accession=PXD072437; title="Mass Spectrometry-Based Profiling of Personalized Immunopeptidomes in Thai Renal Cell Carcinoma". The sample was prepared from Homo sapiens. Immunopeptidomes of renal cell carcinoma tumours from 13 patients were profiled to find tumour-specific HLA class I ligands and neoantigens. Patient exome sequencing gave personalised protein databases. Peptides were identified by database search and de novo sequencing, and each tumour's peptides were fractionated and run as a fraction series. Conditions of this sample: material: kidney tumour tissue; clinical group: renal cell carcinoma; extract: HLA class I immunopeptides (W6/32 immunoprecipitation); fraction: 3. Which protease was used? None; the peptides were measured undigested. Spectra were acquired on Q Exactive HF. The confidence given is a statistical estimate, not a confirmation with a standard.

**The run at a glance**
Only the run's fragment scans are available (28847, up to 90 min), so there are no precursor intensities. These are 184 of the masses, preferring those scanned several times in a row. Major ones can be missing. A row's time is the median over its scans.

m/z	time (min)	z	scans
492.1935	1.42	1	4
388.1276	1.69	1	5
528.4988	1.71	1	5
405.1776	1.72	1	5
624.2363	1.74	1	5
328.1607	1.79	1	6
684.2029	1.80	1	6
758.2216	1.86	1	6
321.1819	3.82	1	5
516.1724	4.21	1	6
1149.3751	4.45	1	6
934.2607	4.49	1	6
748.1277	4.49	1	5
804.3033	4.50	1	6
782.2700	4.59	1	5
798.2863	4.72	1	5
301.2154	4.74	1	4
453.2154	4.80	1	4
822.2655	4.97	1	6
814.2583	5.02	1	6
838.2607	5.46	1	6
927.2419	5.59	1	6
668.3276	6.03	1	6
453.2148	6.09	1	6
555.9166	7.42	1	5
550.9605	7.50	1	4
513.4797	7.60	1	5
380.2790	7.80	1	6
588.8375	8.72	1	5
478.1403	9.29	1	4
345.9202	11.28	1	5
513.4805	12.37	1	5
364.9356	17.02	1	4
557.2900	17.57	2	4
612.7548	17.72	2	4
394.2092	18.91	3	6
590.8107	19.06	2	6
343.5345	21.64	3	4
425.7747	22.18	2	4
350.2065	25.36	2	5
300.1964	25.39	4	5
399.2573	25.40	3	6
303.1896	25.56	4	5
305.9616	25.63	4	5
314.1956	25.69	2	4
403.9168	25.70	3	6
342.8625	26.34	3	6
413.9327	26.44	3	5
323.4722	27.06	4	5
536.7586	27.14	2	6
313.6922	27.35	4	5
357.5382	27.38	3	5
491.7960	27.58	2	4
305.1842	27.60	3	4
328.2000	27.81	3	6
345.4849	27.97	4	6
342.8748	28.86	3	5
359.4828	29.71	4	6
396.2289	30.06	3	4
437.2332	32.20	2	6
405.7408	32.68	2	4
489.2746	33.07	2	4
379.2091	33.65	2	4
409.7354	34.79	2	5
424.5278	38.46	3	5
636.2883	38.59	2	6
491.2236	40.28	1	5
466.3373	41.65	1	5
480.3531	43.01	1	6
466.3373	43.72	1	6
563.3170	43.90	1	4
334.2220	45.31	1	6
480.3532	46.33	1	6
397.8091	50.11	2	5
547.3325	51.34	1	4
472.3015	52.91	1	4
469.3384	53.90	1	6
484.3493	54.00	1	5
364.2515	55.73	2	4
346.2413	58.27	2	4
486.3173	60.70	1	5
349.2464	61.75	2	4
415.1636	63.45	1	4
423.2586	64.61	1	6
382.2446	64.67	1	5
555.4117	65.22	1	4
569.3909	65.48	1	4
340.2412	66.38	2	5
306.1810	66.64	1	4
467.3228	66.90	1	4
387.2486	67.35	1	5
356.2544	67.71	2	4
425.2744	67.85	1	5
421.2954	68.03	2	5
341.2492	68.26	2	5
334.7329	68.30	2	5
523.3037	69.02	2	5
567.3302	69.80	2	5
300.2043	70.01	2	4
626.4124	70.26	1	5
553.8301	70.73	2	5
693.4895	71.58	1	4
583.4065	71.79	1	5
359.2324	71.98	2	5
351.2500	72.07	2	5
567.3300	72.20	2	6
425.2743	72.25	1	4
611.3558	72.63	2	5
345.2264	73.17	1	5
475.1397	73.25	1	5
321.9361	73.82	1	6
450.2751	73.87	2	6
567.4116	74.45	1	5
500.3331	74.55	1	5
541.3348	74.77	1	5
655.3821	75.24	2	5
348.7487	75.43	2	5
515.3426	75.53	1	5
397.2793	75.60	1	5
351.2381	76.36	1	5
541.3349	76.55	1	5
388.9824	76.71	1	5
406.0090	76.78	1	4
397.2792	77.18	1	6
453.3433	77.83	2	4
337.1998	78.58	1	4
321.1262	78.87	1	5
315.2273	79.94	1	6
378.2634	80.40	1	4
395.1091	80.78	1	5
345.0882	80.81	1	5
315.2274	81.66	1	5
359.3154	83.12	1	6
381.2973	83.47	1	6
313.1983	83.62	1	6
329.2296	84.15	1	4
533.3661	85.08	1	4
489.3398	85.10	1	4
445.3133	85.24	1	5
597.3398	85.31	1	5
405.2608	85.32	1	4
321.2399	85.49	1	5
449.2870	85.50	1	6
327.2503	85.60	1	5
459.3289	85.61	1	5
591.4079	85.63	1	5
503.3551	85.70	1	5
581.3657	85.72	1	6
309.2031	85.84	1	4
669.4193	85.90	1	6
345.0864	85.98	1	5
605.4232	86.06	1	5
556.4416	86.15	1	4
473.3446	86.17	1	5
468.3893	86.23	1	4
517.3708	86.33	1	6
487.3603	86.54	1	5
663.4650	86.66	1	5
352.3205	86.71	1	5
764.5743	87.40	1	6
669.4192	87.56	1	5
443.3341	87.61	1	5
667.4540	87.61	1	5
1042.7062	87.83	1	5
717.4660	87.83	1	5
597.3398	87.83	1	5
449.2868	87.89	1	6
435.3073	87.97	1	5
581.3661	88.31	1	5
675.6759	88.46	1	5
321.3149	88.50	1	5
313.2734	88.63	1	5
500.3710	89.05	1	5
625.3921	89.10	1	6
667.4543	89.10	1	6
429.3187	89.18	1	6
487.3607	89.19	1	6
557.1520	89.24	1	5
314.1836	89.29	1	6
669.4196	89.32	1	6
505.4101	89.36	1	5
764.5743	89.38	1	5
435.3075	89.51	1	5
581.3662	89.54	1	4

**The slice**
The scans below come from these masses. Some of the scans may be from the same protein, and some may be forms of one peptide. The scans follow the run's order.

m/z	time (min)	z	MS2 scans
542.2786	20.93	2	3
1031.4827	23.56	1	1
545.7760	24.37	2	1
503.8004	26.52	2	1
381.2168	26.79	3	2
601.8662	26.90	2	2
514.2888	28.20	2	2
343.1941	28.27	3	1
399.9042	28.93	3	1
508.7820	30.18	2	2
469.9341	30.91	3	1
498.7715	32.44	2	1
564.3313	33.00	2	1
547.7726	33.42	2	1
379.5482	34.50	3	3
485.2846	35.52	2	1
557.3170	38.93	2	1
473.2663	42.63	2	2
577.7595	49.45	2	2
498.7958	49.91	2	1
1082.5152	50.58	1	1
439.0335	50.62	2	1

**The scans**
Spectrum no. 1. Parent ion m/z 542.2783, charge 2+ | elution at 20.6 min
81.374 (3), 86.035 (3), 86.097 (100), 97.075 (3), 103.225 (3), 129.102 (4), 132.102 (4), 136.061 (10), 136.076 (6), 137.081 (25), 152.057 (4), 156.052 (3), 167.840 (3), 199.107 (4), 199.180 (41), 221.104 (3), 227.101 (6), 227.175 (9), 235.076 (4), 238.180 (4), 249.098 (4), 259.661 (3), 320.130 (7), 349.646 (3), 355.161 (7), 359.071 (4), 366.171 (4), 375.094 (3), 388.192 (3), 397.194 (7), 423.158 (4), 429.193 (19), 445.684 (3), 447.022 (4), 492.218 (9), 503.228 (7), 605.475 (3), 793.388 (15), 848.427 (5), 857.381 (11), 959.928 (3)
Shortlist:
* ILPEQHM[+15.9949]SL (highly likely)
From: Ankyrin repeat and KH domain-containing protein 1 (ANKHD1, Q8IWZ3)
Identified fragments: 86.097 = imm(L/I), 132.102 = y1, 199.107 = internal-PE-CO, 199.180 = a2, 227.101 = internal-PE, 227.175 = b2, 235.076 = internal-M[+15.9949]S, 355.161 = internal-PEQ, 366.171 = y3, 397.194 = y7-CH4SO^2, 429.193 = y7^2, 492.218 = internal-PEQH, 503.228 = y4, 793.388 = y7-CH4SO, 857.381 = y7

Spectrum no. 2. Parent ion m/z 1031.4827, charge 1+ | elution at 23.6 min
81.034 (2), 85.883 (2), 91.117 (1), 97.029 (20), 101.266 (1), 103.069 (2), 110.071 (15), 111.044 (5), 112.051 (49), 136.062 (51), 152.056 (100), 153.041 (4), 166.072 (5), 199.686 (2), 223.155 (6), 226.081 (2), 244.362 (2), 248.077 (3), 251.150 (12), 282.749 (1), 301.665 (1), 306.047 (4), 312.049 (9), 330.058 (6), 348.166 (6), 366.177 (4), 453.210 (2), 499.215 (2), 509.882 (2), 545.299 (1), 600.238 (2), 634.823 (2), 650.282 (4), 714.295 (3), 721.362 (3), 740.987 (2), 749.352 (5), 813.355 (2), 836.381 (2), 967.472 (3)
Shortlist:
* HLDSM[+15.9949]NVSL (highly likely)
From: Intermembrane lipid transfer protein VPS13C (VPS13C, Q709C8)
Identified fragments: 110.071 = imm(H), 223.155 = a2, 251.150 = b2, 366.177 = b3, 453.210 = b4, 600.238 = b5, 714.295 = b6, 749.352 = b7-CH4SO, 813.355 = b7

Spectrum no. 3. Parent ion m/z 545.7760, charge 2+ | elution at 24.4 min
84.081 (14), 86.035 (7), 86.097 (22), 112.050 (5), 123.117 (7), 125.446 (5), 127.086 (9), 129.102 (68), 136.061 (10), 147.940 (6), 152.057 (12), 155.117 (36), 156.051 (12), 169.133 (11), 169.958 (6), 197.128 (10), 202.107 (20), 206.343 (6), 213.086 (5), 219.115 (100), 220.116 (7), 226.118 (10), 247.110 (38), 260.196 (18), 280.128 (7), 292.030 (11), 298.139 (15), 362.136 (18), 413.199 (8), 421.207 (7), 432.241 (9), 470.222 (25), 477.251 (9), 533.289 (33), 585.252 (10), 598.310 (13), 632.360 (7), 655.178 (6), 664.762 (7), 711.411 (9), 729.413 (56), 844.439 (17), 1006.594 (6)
Shortlist:
* M[+15.9949]VDPVTGDKL (almost certain)
From: Nitric oxide synthase-interacting protein (NOSIP, Q9Y314)
Identified fragments: 84.081 = imm(K-NH3), 86.097 = imm(L/I), 169.133 = internal-PV-CO, 197.128 = internal-PV, 213.086 = internal-DP, 219.115 = a2, 247.110 = b2, 260.196 = y2, 298.139 = b3-CH4SO, 362.136 = b3, 413.199 = internal-DPVT, 432.241 = y4, 470.222 = internal-PVTGD, 533.289 = y5, 632.360 = y6, 729.413 = y7, 844.439 = y8

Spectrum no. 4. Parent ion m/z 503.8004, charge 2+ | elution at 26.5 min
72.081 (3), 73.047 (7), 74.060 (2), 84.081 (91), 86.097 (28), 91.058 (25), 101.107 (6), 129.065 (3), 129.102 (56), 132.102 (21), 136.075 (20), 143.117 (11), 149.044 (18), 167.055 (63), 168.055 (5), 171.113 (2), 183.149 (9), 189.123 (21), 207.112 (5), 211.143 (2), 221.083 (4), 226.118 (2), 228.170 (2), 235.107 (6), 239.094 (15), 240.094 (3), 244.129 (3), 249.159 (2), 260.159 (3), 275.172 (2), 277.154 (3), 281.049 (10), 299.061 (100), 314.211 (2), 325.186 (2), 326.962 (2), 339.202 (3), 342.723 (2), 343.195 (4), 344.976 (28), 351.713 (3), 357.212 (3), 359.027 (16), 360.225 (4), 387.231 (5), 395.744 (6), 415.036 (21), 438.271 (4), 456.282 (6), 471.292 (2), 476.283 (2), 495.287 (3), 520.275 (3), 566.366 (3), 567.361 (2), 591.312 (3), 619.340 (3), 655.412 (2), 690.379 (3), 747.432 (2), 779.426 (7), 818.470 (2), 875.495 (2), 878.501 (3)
Shortlist:
* KVDKLYAGL (almost certain)
From: Spectrin beta chain, non-erythrocytic 1 (SPTBN1, Q01082)
Identified fragments: 72.081 = imm(V), 84.081 = imm(K-NH3), 86.097 = imm(L/I), 101.107 = a1, 132.102 = y1, 136.075 = imm(Y), 171.113 = y2-H2O, 189.123 = y2, 211.143 = b2-NH3, 228.170 = b2, 260.159 = y3, 325.186 = b3-H2O, 343.195 = b3, 471.292 = b4, 495.287 = prec-NH3^2, 566.366 = b5-H2O, 747.432 = b6, 779.426 = y7, 818.470 = b7, 875.495 = b8, 878.501 = y8

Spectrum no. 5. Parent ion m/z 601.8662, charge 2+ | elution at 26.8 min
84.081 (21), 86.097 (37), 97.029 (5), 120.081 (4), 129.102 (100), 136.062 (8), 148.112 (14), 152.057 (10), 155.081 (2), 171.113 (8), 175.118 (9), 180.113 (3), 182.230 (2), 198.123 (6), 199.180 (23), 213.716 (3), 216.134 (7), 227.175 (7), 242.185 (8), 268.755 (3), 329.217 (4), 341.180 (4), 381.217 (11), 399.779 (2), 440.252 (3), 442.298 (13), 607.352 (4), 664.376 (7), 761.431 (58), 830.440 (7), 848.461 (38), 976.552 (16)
Shortlist:
* ILKSPGSVVFR (almost certain)
From: Renin receptor (ATP6AP2, O75787)
Identified fragments: 84.081 = imm(K-NH3), 86.097 = imm(L/I), 120.081 = imm(F), 155.081 = internal-PG, 175.118 = y1, 198.123 = internal-KS-H2O, 199.180 = a2, 216.134 = internal-KS, 227.175 = b2, 242.185 = internal-LK, 329.217 = internal-LKS, 341.180 = internal-PGSV, 381.217 = y7^2, 440.252 = internal-PGSVV, 442.298 = b4, 607.352 = y5, 664.376 = y6, 761.431 = y7, 830.440 = y8-H2O, 848.461 = y8, 976.552 = y9

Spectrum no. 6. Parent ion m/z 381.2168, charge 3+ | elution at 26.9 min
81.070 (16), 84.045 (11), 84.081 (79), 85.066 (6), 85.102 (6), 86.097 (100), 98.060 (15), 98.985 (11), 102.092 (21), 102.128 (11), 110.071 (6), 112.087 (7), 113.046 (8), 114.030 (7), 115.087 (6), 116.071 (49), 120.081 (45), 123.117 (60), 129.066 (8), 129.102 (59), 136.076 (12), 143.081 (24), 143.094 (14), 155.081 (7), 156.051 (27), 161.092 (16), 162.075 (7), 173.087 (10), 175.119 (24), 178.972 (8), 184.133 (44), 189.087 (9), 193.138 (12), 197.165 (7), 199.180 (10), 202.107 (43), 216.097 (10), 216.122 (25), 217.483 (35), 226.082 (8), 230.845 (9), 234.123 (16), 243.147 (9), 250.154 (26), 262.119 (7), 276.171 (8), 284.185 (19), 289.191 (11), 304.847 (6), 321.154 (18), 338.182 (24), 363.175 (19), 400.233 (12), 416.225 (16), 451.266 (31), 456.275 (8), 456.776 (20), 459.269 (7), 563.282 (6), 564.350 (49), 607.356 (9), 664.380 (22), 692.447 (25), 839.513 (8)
Shortlist:
* STNFKLIYR (almost certain)
From: DCN1-like protein 4 (DCUN1D4, Q92564)
Identified fragments: 84.081 = imm(K-NH3), 86.097 = imm(L/I), 112.087 = imm(R-NH3), 120.081 = imm(F), 136.076 = imm(Y), 161.092 = a2, 175.119 = y1, 189.087 = b2, 321.154 = y2-NH3, 338.182 = y2, 451.266 = y3, 564.350 = y4, 692.447 = y5, 839.513 = y6

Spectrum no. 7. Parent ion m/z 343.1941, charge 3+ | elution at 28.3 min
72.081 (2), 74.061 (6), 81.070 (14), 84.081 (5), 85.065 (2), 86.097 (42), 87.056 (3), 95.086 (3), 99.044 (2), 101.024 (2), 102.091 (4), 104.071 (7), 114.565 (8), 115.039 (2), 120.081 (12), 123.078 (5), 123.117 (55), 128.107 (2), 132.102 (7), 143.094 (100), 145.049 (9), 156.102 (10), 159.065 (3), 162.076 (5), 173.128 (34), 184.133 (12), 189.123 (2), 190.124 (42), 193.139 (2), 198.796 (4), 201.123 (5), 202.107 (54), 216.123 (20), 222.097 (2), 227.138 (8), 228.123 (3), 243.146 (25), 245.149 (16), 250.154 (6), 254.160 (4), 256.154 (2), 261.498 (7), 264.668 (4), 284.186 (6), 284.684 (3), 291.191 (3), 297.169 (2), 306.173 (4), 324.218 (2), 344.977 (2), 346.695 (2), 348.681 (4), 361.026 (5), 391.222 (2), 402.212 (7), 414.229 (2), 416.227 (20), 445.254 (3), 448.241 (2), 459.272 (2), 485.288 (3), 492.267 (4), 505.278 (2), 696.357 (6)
Shortlist:
* SLPRHTFGL (highly likely)
From: Transmembrane protein 205 (TMEM205, Q6UW68)
Identified fragments: 74.061 = imm(T), 86.097 = imm(L/I), 120.081 = imm(F), 132.102 = y1, 173.128 = a2, 189.123 = y2, 201.123 = b2, 346.695 = b6^2, 414.229 = y7^2

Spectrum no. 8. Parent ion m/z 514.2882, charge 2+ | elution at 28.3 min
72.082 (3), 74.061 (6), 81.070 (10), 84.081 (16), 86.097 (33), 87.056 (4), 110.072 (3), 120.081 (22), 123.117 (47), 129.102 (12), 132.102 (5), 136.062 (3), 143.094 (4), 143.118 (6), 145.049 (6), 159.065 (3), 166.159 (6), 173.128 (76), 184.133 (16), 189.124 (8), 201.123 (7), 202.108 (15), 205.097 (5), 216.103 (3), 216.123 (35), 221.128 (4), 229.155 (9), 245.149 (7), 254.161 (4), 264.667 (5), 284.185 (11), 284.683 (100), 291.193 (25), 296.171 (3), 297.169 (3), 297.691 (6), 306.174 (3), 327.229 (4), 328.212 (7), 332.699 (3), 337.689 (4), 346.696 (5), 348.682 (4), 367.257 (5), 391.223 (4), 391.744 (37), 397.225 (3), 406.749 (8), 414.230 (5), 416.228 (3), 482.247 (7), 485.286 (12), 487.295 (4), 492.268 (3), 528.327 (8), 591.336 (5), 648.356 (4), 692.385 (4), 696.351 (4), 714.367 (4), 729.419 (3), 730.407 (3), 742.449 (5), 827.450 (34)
Same neutral mass as scan 7, in a different charge state and at about the same time. Recurring here: that scan's b2, b6^2, y1, y2 and y7^2.
Shortlist:
* SLPRHTFGL (almost certain)
From: Transmembrane protein 205 (TMEM205, Q6UW68)
Identified fragments: 74.061 = imm(T), 86.097 = imm(L/I), 110.072 = imm(H), 120.081 = imm(F), 132.102 = y1, 173.128 = a2, 189.124 = y2, 201.123 = b2, 296.171 = b5^2, 337.689 = b6-H2O^2, 346.696 = b6^2, 391.223 = internal-PRH, 414.230 = y7^2, 492.268 = internal-PRHT, 591.336 = b5, 692.385 = b6, 730.407 = y6, 827.450 = y7

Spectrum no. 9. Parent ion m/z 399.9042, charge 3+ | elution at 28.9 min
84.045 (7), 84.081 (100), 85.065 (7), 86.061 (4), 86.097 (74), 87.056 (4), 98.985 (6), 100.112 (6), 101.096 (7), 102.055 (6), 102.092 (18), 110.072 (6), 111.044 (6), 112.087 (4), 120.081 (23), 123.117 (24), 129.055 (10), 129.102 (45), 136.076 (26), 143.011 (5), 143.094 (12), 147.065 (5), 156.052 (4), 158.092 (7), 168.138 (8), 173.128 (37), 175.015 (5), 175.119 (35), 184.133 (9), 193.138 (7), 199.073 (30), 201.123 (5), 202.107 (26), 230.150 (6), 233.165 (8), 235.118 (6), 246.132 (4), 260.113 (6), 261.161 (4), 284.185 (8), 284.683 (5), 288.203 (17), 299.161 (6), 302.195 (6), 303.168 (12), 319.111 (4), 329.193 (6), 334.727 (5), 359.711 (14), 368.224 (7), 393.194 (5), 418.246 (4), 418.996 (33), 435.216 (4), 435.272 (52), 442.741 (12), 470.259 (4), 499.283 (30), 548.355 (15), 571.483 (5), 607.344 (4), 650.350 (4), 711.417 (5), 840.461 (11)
Shortlist:
* KTKEYIFLR (almost certain)
From: Probable helicase with zinc finger domain (HELZ, P42694)
Identified fragments: 84.045 = imm(E-H2O), 84.081 = imm(K-NH3), 86.097 = imm(L/I), 102.055 = imm(E), 112.087 = imm(R-NH3), 120.081 = imm(F), 136.076 = imm(Y), 158.092 = y1-NH3, 175.119 = y1, 230.150 = b2, 288.203 = y2, 418.246 = y3-NH3, 435.272 = y3, 470.259 = b4-NH3, 548.355 = y4, 650.350 = b5, 711.417 = y5, 840.461 = y6

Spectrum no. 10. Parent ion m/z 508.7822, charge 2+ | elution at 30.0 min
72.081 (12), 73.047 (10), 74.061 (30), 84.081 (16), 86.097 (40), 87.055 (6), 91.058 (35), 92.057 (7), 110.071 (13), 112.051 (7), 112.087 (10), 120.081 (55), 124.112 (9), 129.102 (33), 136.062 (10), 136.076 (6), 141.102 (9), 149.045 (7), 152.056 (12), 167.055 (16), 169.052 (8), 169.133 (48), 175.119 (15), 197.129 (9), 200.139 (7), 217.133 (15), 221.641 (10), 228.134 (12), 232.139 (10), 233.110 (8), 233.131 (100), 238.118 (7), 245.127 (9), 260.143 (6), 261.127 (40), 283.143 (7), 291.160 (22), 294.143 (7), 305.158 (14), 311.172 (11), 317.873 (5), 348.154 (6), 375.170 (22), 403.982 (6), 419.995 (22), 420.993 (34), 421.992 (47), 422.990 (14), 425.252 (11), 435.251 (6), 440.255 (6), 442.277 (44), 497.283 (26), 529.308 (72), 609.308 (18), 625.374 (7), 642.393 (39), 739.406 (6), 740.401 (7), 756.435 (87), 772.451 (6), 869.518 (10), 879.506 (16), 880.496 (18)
Shortlist:
* M[+15.9949]LNISPIGR (almost certain)
From: Phosphomannomutase 1 (PMM1, Q92871)
Identified fragments: 86.097 = imm(L/I), 87.055 = imm(N), 112.087 = imm(R-NH3), 175.119 = y1, 197.129 = b2-CH4SO, 200.139 = internal-LN-CO, 221.641 = y4^2, 228.134 = internal-LN, 232.139 = y2, 233.131 = a2, 261.127 = b2, 311.172 = b3-CH4SO, 375.170 = b3, 425.252 = y4-NH3, 442.277 = y4, 529.308 = y5, 642.393 = y6, 739.406 = y7-NH3, 756.435 = y7, 869.518 = y8

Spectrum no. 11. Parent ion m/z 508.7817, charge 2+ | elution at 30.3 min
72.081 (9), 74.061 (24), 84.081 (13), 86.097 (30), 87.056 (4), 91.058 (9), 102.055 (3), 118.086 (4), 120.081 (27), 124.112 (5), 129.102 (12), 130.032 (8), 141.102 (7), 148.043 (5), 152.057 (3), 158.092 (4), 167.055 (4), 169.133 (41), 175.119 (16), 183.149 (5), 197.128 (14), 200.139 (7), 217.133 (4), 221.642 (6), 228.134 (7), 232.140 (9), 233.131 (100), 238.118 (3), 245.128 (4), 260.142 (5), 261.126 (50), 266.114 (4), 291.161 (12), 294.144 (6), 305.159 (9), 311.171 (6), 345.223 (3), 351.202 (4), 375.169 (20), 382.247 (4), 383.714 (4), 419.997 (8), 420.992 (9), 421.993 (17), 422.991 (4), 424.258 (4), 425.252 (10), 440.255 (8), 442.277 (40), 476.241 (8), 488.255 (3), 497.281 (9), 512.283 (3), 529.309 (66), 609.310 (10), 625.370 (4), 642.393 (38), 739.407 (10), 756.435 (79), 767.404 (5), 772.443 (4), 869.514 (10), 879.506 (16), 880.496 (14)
Same precursor as scan 10 and at about the same time. Recurring here: that scan's y1, y2, y4, y4^2, y5, y6, y7 and y8.
Shortlist:
* M[+15.9949]LNISPIGR (almost certain)
From: Phosphomannomutase 1 (PMM1, Q92871)
Identified fragments: 86.097 = imm(L/I), 87.056 = imm(N), 158.092 = y1-NH3, 175.119 = y1, 197.128 = b2-CH4SO, 200.139 = internal-LN-CO, 221.642 = y4^2, 228.134 = internal-LN, 232.140 = y2, 233.131 = a2, 261.126 = b2, 311.171 = b3-CH4SO, 345.223 = y3, 375.169 = b3, 424.258 = b4-CH4SO, 425.252 = y4-NH3, 442.277 = y4, 488.255 = b4, 512.283 = y5-NH3, 529.309 = y5, 625.370 = y6-NH3, 642.393 = y6, 739.407 = y7-NH3, 756.435 = y7, 767.404 = b7-H2O, 869.514 = y8

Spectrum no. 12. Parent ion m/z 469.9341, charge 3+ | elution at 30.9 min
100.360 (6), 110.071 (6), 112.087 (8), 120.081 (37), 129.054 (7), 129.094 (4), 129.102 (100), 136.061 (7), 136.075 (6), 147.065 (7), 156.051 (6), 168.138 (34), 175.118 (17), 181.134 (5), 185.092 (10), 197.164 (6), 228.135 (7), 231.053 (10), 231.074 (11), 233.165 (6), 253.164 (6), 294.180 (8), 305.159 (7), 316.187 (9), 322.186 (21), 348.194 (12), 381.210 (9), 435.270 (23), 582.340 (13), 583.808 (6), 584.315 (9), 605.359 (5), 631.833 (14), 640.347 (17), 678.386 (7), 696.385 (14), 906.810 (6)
Shortlist:
* KLREGQNFIFR (almost certain)
From: E3 ubiquitin-protein ligase HECTD1 (HECTD1, Q9ULT8)
Identified fragments: 112.087 = imm(R-NH3), 120.081 = imm(F), 175.118 = y1, 305.159 = y2-NH3, 322.186 = y2, 348.194 = b6-NH3^2, 435.270 = y3, 582.340 = y4, 583.808 = y9^2, 631.833 = y10-NH3^2, 640.347 = y10^2, 696.385 = y5

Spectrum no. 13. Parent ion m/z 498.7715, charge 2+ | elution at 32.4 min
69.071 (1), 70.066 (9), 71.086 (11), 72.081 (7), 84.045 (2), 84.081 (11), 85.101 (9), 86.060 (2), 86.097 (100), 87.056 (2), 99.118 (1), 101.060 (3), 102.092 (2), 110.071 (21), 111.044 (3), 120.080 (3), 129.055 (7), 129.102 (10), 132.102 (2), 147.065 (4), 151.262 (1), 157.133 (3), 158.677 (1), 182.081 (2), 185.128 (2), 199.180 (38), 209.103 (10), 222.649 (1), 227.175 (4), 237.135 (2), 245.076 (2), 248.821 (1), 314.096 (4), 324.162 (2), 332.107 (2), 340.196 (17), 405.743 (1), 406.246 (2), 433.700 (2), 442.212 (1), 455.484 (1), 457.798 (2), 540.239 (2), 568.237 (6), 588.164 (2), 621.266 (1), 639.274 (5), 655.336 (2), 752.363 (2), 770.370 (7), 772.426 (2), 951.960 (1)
Shortlist:
* LIDESVHAL (highly likely)
From: Phosphatidylinositol 3-kinase catalytic subunit type 3 (PIK3C3, Q8NEB9)
Identified fragments: 72.081 = imm(V), 84.045 = imm(E-H2O), 86.097 = imm(L/I), 110.071 = imm(H), 132.102 = y1, 185.128 = y2-H2O, 199.180 = a2, 209.103 = internal-HA, 227.175 = b2, 237.135 = internal-VH, 245.076 = internal-DE, 314.096 = internal-DES-H2O, 332.107 = internal-DES, 340.196 = y3, 655.336 = y6, 752.363 = y7-H2O, 770.370 = y7

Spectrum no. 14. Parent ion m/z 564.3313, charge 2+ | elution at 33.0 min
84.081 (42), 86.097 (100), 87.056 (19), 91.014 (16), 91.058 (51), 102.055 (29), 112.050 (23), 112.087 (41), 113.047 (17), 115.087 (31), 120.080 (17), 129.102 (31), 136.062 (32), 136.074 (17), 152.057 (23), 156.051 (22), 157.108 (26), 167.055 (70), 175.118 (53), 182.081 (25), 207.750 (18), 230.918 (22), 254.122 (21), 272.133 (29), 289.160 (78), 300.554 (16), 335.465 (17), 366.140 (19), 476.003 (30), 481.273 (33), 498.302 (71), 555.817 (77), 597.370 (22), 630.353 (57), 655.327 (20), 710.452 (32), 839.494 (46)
Shortlist:
* RLIDVLENR (almost certain)
From: Probable ATP-dependent RNA helicase DDX23 (DDX23, Q9BUQ8)
Identified fragments: 86.097 = imm(L/I), 87.056 = imm(N), 102.055 = imm(E), 112.087 = imm(R-NH3), 157.108 = y1-H2O, 175.118 = y1, 272.133 = y2-NH3, 289.160 = y2, 481.273 = b4-NH3, 498.302 = b4, 555.817 = prec-NH3^2, 597.370 = b5, 630.353 = y5, 710.452 = b6, 839.494 = b7

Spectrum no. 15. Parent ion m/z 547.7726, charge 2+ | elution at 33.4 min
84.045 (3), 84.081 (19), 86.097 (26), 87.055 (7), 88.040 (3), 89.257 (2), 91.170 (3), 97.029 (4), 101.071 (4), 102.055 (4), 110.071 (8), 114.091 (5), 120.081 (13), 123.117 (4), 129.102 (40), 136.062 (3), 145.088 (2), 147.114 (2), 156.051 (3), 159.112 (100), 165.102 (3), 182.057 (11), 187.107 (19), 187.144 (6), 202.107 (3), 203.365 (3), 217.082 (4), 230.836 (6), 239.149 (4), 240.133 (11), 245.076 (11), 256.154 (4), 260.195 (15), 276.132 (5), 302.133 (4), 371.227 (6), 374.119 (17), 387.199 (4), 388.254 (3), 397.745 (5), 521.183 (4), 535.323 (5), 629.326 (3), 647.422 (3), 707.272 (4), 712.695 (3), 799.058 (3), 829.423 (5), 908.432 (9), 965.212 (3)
Shortlist:
* SVDEEFQKL (almost certain)
From: Transcription initiation factor IIE subunit beta (GTF2E2, P29084)
Identified fragments: 84.045 = imm(E-H2O), 84.081 = imm(K-NH3), 86.097 = imm(L/I), 88.040 = imm(D), 101.071 = imm(Q), 102.055 = imm(E), 114.091 = y1-H2O, 120.081 = imm(F), 159.112 = a2, 187.107 = b2, 217.082 = internal-DE-CO, 245.076 = internal-DE, 260.195 = y2, 276.132 = internal-FQ, 302.133 = b3, 371.227 = y3-NH3, 374.119 = internal-DEE, 388.254 = y3, 521.183 = internal-DEEF, 535.323 = y4, 908.432 = y7

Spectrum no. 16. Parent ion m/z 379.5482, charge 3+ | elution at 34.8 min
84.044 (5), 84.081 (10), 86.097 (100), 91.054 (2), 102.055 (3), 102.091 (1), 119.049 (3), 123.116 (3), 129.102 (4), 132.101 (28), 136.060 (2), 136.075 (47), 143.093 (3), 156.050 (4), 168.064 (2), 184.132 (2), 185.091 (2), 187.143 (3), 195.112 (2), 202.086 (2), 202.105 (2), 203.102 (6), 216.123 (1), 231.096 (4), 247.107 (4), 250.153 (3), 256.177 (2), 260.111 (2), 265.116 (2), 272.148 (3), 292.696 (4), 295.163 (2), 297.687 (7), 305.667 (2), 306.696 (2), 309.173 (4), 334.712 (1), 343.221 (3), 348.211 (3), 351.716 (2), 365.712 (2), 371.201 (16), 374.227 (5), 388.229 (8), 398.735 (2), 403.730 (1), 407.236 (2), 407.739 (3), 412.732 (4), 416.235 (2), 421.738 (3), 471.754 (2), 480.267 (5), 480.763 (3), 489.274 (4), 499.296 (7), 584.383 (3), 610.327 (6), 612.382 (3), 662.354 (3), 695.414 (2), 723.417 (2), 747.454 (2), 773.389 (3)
Shortlist:
* RVDKITEYL (almost certain)
From: AP-1 complex subunit beta-1 (AP1B1, Q10567) (or a close relative)
Identified fragments: 84.044 = imm(E-H2O), 84.081 = imm(K-NH3), 86.097 = imm(L/I), 102.055 = imm(E), 132.101 = y1, 136.075 = imm(Y), 203.102 = internal-TE-CO, 231.096 = internal-TE, 250.153 = b4^2, 256.177 = b2, 295.163 = y2, 297.687 = b5-H2O^2, 306.696 = b5^2, 348.211 = b6-H2O^2, 371.201 = b3, 412.732 = b7-H2O^2, 421.738 = b7^2, 499.296 = b4, 584.383 = a5, 612.382 = b5, 695.414 = b6-H2O

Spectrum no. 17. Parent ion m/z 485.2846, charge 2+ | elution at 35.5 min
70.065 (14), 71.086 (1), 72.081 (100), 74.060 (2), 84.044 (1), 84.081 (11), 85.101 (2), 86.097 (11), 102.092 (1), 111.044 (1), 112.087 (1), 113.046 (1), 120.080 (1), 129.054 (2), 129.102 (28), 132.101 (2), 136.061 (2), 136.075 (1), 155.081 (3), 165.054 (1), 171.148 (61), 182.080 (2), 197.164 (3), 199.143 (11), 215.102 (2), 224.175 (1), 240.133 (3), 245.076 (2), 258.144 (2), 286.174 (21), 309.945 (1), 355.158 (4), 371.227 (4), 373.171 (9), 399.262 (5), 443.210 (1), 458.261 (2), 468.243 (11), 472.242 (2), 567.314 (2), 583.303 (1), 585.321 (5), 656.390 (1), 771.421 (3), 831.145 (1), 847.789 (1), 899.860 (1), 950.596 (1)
Shortlist:
* VVDEKLPGL (almost certain)
From: Acid ceramidase (ASAH1, Q13510)
Identified fragments: 70.065 = imm(P), 72.081 = imm(V), 84.044 = imm(E-H2O), 84.081 = imm(K-NH3), 86.097 = imm(L/I), 132.101 = y1, 155.081 = internal-PG, 171.148 = a2, 199.143 = b2, 215.102 = internal-VD, 240.133 = internal-EK-H2O, 245.076 = internal-DE, 258.144 = internal-EK, 286.174 = y3, 355.158 = internal-DEK-H2O, 371.227 = internal-EKL, 373.171 = internal-DEK, 399.262 = y4, 443.210 = b4, 656.390 = y6, 771.421 = y7

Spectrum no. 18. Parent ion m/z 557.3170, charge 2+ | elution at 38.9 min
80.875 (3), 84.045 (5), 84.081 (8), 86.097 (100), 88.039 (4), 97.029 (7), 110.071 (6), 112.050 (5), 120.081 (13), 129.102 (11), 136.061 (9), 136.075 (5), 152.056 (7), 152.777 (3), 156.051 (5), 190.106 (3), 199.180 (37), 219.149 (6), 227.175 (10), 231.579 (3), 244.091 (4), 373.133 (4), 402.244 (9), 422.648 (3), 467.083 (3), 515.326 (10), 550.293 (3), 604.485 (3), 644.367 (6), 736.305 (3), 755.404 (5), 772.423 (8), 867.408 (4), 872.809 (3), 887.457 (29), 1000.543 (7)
Shortlist:
* LLDQEINRL (highly likely)
From: DENN domain-containing protein 4C (DENND4C, Q5VZ89)
Identified fragments: 84.045 = imm(E-H2O), 86.097 = imm(L/I), 88.039 = imm(D), 199.180 = a2, 227.175 = b2, 244.091 = internal-DQ, 373.133 = internal-DQE, 402.244 = y3, 515.326 = y4, 644.367 = y5, 755.404 = y6-NH3, 772.423 = y6, 887.457 = y7, 1000.543 = y8

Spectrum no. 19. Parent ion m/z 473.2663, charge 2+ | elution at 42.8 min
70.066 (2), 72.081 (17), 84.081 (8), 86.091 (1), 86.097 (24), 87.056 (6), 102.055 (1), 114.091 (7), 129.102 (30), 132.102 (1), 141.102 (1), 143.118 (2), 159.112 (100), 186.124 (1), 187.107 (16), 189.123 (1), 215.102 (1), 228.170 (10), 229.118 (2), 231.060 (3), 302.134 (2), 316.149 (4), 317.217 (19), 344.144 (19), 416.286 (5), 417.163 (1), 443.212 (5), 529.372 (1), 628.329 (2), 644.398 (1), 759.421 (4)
Shortlist:
* SVDDIVKGI (almost certain)
From: Importin subunit alpha-1 (KPNA2, P52292)
Identified fragments: 72.081 = imm(V), 84.081 = imm(K-NH3), 86.097 = imm(L/I), 114.091 = y1-H2O, 132.102 = y1, 159.112 = a2, 186.124 = internal-KG, 187.107 = b2, 189.123 = y2, 215.102 = internal-VD, 228.170 = internal-VK, 229.118 = internal-DI, 231.060 = internal-DD, 302.134 = b3, 317.217 = y3, 344.144 = internal-DDI, 416.286 = y4, 417.163 = b4, 443.212 = internal-VDDI, 529.372 = y5, 644.398 = y6, 759.421 = y7

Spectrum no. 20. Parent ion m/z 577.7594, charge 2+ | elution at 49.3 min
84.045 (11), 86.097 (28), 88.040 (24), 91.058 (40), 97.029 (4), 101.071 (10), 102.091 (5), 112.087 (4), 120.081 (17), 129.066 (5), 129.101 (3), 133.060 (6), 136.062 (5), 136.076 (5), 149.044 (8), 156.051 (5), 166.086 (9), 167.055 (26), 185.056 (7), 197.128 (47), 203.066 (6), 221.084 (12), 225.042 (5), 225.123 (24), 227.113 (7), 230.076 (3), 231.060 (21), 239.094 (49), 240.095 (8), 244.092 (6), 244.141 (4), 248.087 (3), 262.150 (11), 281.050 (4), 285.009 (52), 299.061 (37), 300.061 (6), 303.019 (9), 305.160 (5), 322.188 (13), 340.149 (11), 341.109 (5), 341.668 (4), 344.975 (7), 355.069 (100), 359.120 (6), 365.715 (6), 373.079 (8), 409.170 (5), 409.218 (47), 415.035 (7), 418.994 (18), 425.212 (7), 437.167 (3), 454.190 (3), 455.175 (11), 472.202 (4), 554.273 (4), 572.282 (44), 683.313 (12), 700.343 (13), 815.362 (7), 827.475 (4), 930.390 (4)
Shortlist:
* [-17.0265]-QLDDQYSRF (almost certain)
From: Signal transducer and activator of transcription 1-alpha/beta (STAT1, P42224)
Identified fragments: 84.045 = a1, 86.097 = imm(L/I), 88.040 = imm(D), 101.071 = imm(Q), 112.087 = imm(R-NH3), 120.081 = imm(F), 136.076 = imm(Y), 166.086 = y1, 197.128 = a2, 225.123 = b2, 305.160 = y2-NH3, 322.188 = y2, 340.149 = b3, 341.668 = y5-H2O^2, 359.120 = internal-DDQ, 409.218 = y3, 437.167 = b4-H2O, 455.175 = b4, 472.202 = internal-LDDQ, 554.273 = y4-H2O, 572.282 = y4, 683.313 = y5-NH3, 700.343 = y5, 815.362 = y6, 930.390 = y7

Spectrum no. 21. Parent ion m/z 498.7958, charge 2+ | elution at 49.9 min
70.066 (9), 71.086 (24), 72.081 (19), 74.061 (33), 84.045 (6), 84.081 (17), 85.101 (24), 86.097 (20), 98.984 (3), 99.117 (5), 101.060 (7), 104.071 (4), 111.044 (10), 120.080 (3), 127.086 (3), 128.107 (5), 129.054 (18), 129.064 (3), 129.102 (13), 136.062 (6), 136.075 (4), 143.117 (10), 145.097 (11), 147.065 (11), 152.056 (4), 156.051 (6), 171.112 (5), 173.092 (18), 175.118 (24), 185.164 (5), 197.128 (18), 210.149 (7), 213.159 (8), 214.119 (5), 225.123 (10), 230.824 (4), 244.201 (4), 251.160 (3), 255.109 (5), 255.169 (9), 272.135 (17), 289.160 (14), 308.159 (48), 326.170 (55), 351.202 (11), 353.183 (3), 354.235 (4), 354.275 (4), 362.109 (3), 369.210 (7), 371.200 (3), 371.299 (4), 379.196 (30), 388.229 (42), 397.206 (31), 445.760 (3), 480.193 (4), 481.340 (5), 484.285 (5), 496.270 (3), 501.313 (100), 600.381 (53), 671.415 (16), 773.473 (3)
Shortlist:
* [-17.0265]-QITAVIVNR (almost certain)
From: Electrogenic sodium bicarbonate cotransporter 1 (SLC4A4, Q9Y6R1) (or a close relative)
Identified fragments: 72.081 = imm(V), 74.061 = imm(T), 84.045 = a1, 86.097 = imm(L/I), 143.117 = internal-AV-CO, 145.097 = internal-TA-CO, 171.112 = internal-AV, 173.092 = internal-TA, 175.118 = y1, 185.164 = internal-VI-CO, 197.128 = a2, 213.159 = internal-VI, 214.119 = internal-VN, 225.123 = b2, 251.160 = y4^2, 272.135 = y2-NH3, 289.160 = y2, 308.159 = b3-H2O, 326.170 = b3, 369.210 = a4, 371.200 = y3-NH3, 379.196 = b4-H2O, 388.229 = y3, 397.206 = b4, 484.285 = y4-NH3, 496.270 = b5, 501.313 = y4, 600.381 = y5, 671.415 = y6

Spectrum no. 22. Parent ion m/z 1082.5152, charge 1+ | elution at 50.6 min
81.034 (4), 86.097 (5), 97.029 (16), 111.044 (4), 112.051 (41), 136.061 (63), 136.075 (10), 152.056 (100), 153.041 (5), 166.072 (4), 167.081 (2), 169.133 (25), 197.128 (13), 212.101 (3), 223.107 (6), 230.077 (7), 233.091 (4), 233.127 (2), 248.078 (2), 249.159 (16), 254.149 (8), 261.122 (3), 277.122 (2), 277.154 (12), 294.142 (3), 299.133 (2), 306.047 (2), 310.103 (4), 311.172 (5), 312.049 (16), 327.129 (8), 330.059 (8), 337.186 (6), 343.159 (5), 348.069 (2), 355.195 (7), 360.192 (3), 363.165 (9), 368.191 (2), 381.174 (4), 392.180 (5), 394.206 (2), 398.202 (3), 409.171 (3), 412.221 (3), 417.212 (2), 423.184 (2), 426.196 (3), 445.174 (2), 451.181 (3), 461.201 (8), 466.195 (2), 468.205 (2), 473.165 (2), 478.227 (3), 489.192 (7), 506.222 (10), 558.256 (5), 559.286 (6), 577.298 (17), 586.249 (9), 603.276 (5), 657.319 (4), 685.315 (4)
Shortlist:
* YIDNPVGTGF (almost certain)
From: Probable serine carboxypeptidase CPVL (CPVL, Q9H3G5)
Identified fragments: 86.097 = imm(L/I), 136.075 = imm(Y), 223.107 = y2, 249.159 = a2, 277.154 = b2, 363.165 = y4-H2O, 381.174 = y4, 392.180 = b3, 478.227 = a4, 506.222 = b4, 559.286 = y6-H2O, 577.298 = y6, 586.249 = b5-NH3, 603.276 = b5, 685.315 = b6-NH3

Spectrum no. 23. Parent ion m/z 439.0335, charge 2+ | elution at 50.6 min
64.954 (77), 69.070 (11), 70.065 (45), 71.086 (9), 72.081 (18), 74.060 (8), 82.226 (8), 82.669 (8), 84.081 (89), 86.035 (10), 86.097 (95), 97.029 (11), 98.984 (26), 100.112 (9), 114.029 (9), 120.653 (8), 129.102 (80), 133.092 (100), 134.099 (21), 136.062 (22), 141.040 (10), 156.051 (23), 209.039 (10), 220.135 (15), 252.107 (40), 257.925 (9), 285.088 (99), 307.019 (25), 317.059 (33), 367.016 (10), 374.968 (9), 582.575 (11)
Shortlist: no reliable match

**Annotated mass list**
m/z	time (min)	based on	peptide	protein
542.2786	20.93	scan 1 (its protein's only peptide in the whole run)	ILPEQHM[+15.9949]SL	ANKHD1 (rests on one peptide)
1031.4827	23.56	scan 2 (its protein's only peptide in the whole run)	HLDSM[+15.9949]NVSL	VPS13C (rests on one peptide)
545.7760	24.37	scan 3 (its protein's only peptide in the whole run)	M[+15.9949]VDPVTGDKL	NOSIP (rests on one peptide)
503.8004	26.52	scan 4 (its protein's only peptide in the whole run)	KVDKLYAGL	SPTBN1 (rests on one peptide)
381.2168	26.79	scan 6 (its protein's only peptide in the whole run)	STNFKLIYR	DCUN1D4 (rests on one peptide)
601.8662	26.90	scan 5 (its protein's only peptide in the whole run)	ILKSPGSVVFR	ATP6AP2 (rests on one peptide)
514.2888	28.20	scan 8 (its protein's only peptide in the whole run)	SLPRHTFGL	TMEM205 (rests on one peptide)
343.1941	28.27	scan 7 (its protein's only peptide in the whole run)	SLPRHTFGL	TMEM205 (rests on one peptide)
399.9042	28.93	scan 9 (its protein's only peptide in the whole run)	KTKEYIFLR	HELZ (rests on one peptide)
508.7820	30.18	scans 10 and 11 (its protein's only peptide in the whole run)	M[+15.9949]LNISPIGR	PMM1 (rests on one peptide)
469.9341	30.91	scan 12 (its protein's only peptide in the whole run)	KLREGQNFIFR	HECTD1 (rests on one peptide)
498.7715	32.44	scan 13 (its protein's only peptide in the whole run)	LIDESVHAL	PIK3C3 (rests on one peptide)
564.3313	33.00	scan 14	RLIDVLENR	DDX23
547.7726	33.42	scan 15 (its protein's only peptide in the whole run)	SVDEEFQKL	GTF2E2 (rests on one peptide)
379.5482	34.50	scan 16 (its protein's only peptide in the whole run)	RVDKITEYL	AP1B1 (or a close relative) (rests on one peptide)
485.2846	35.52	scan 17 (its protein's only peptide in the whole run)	VVDEKLPGL	ASAH1 (rests on one peptide)
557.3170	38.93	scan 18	LLDQEINRL	DENND4C
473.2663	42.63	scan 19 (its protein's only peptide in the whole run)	SVDDIVKGI	KPNA2 (rests on one peptide)
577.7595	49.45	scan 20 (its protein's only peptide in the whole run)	[-17.0265]-QLDDQYSRF	STAT1 (rests on one peptide)
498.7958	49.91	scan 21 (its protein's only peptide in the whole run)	[-17.0265]-QITAVIVNR	SLC4A4 (or a close relative) (rests on one peptide)
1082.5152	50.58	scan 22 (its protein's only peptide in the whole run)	YIDNPVGTGF	CPVL (rests on one peptide)
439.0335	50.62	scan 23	unknown	-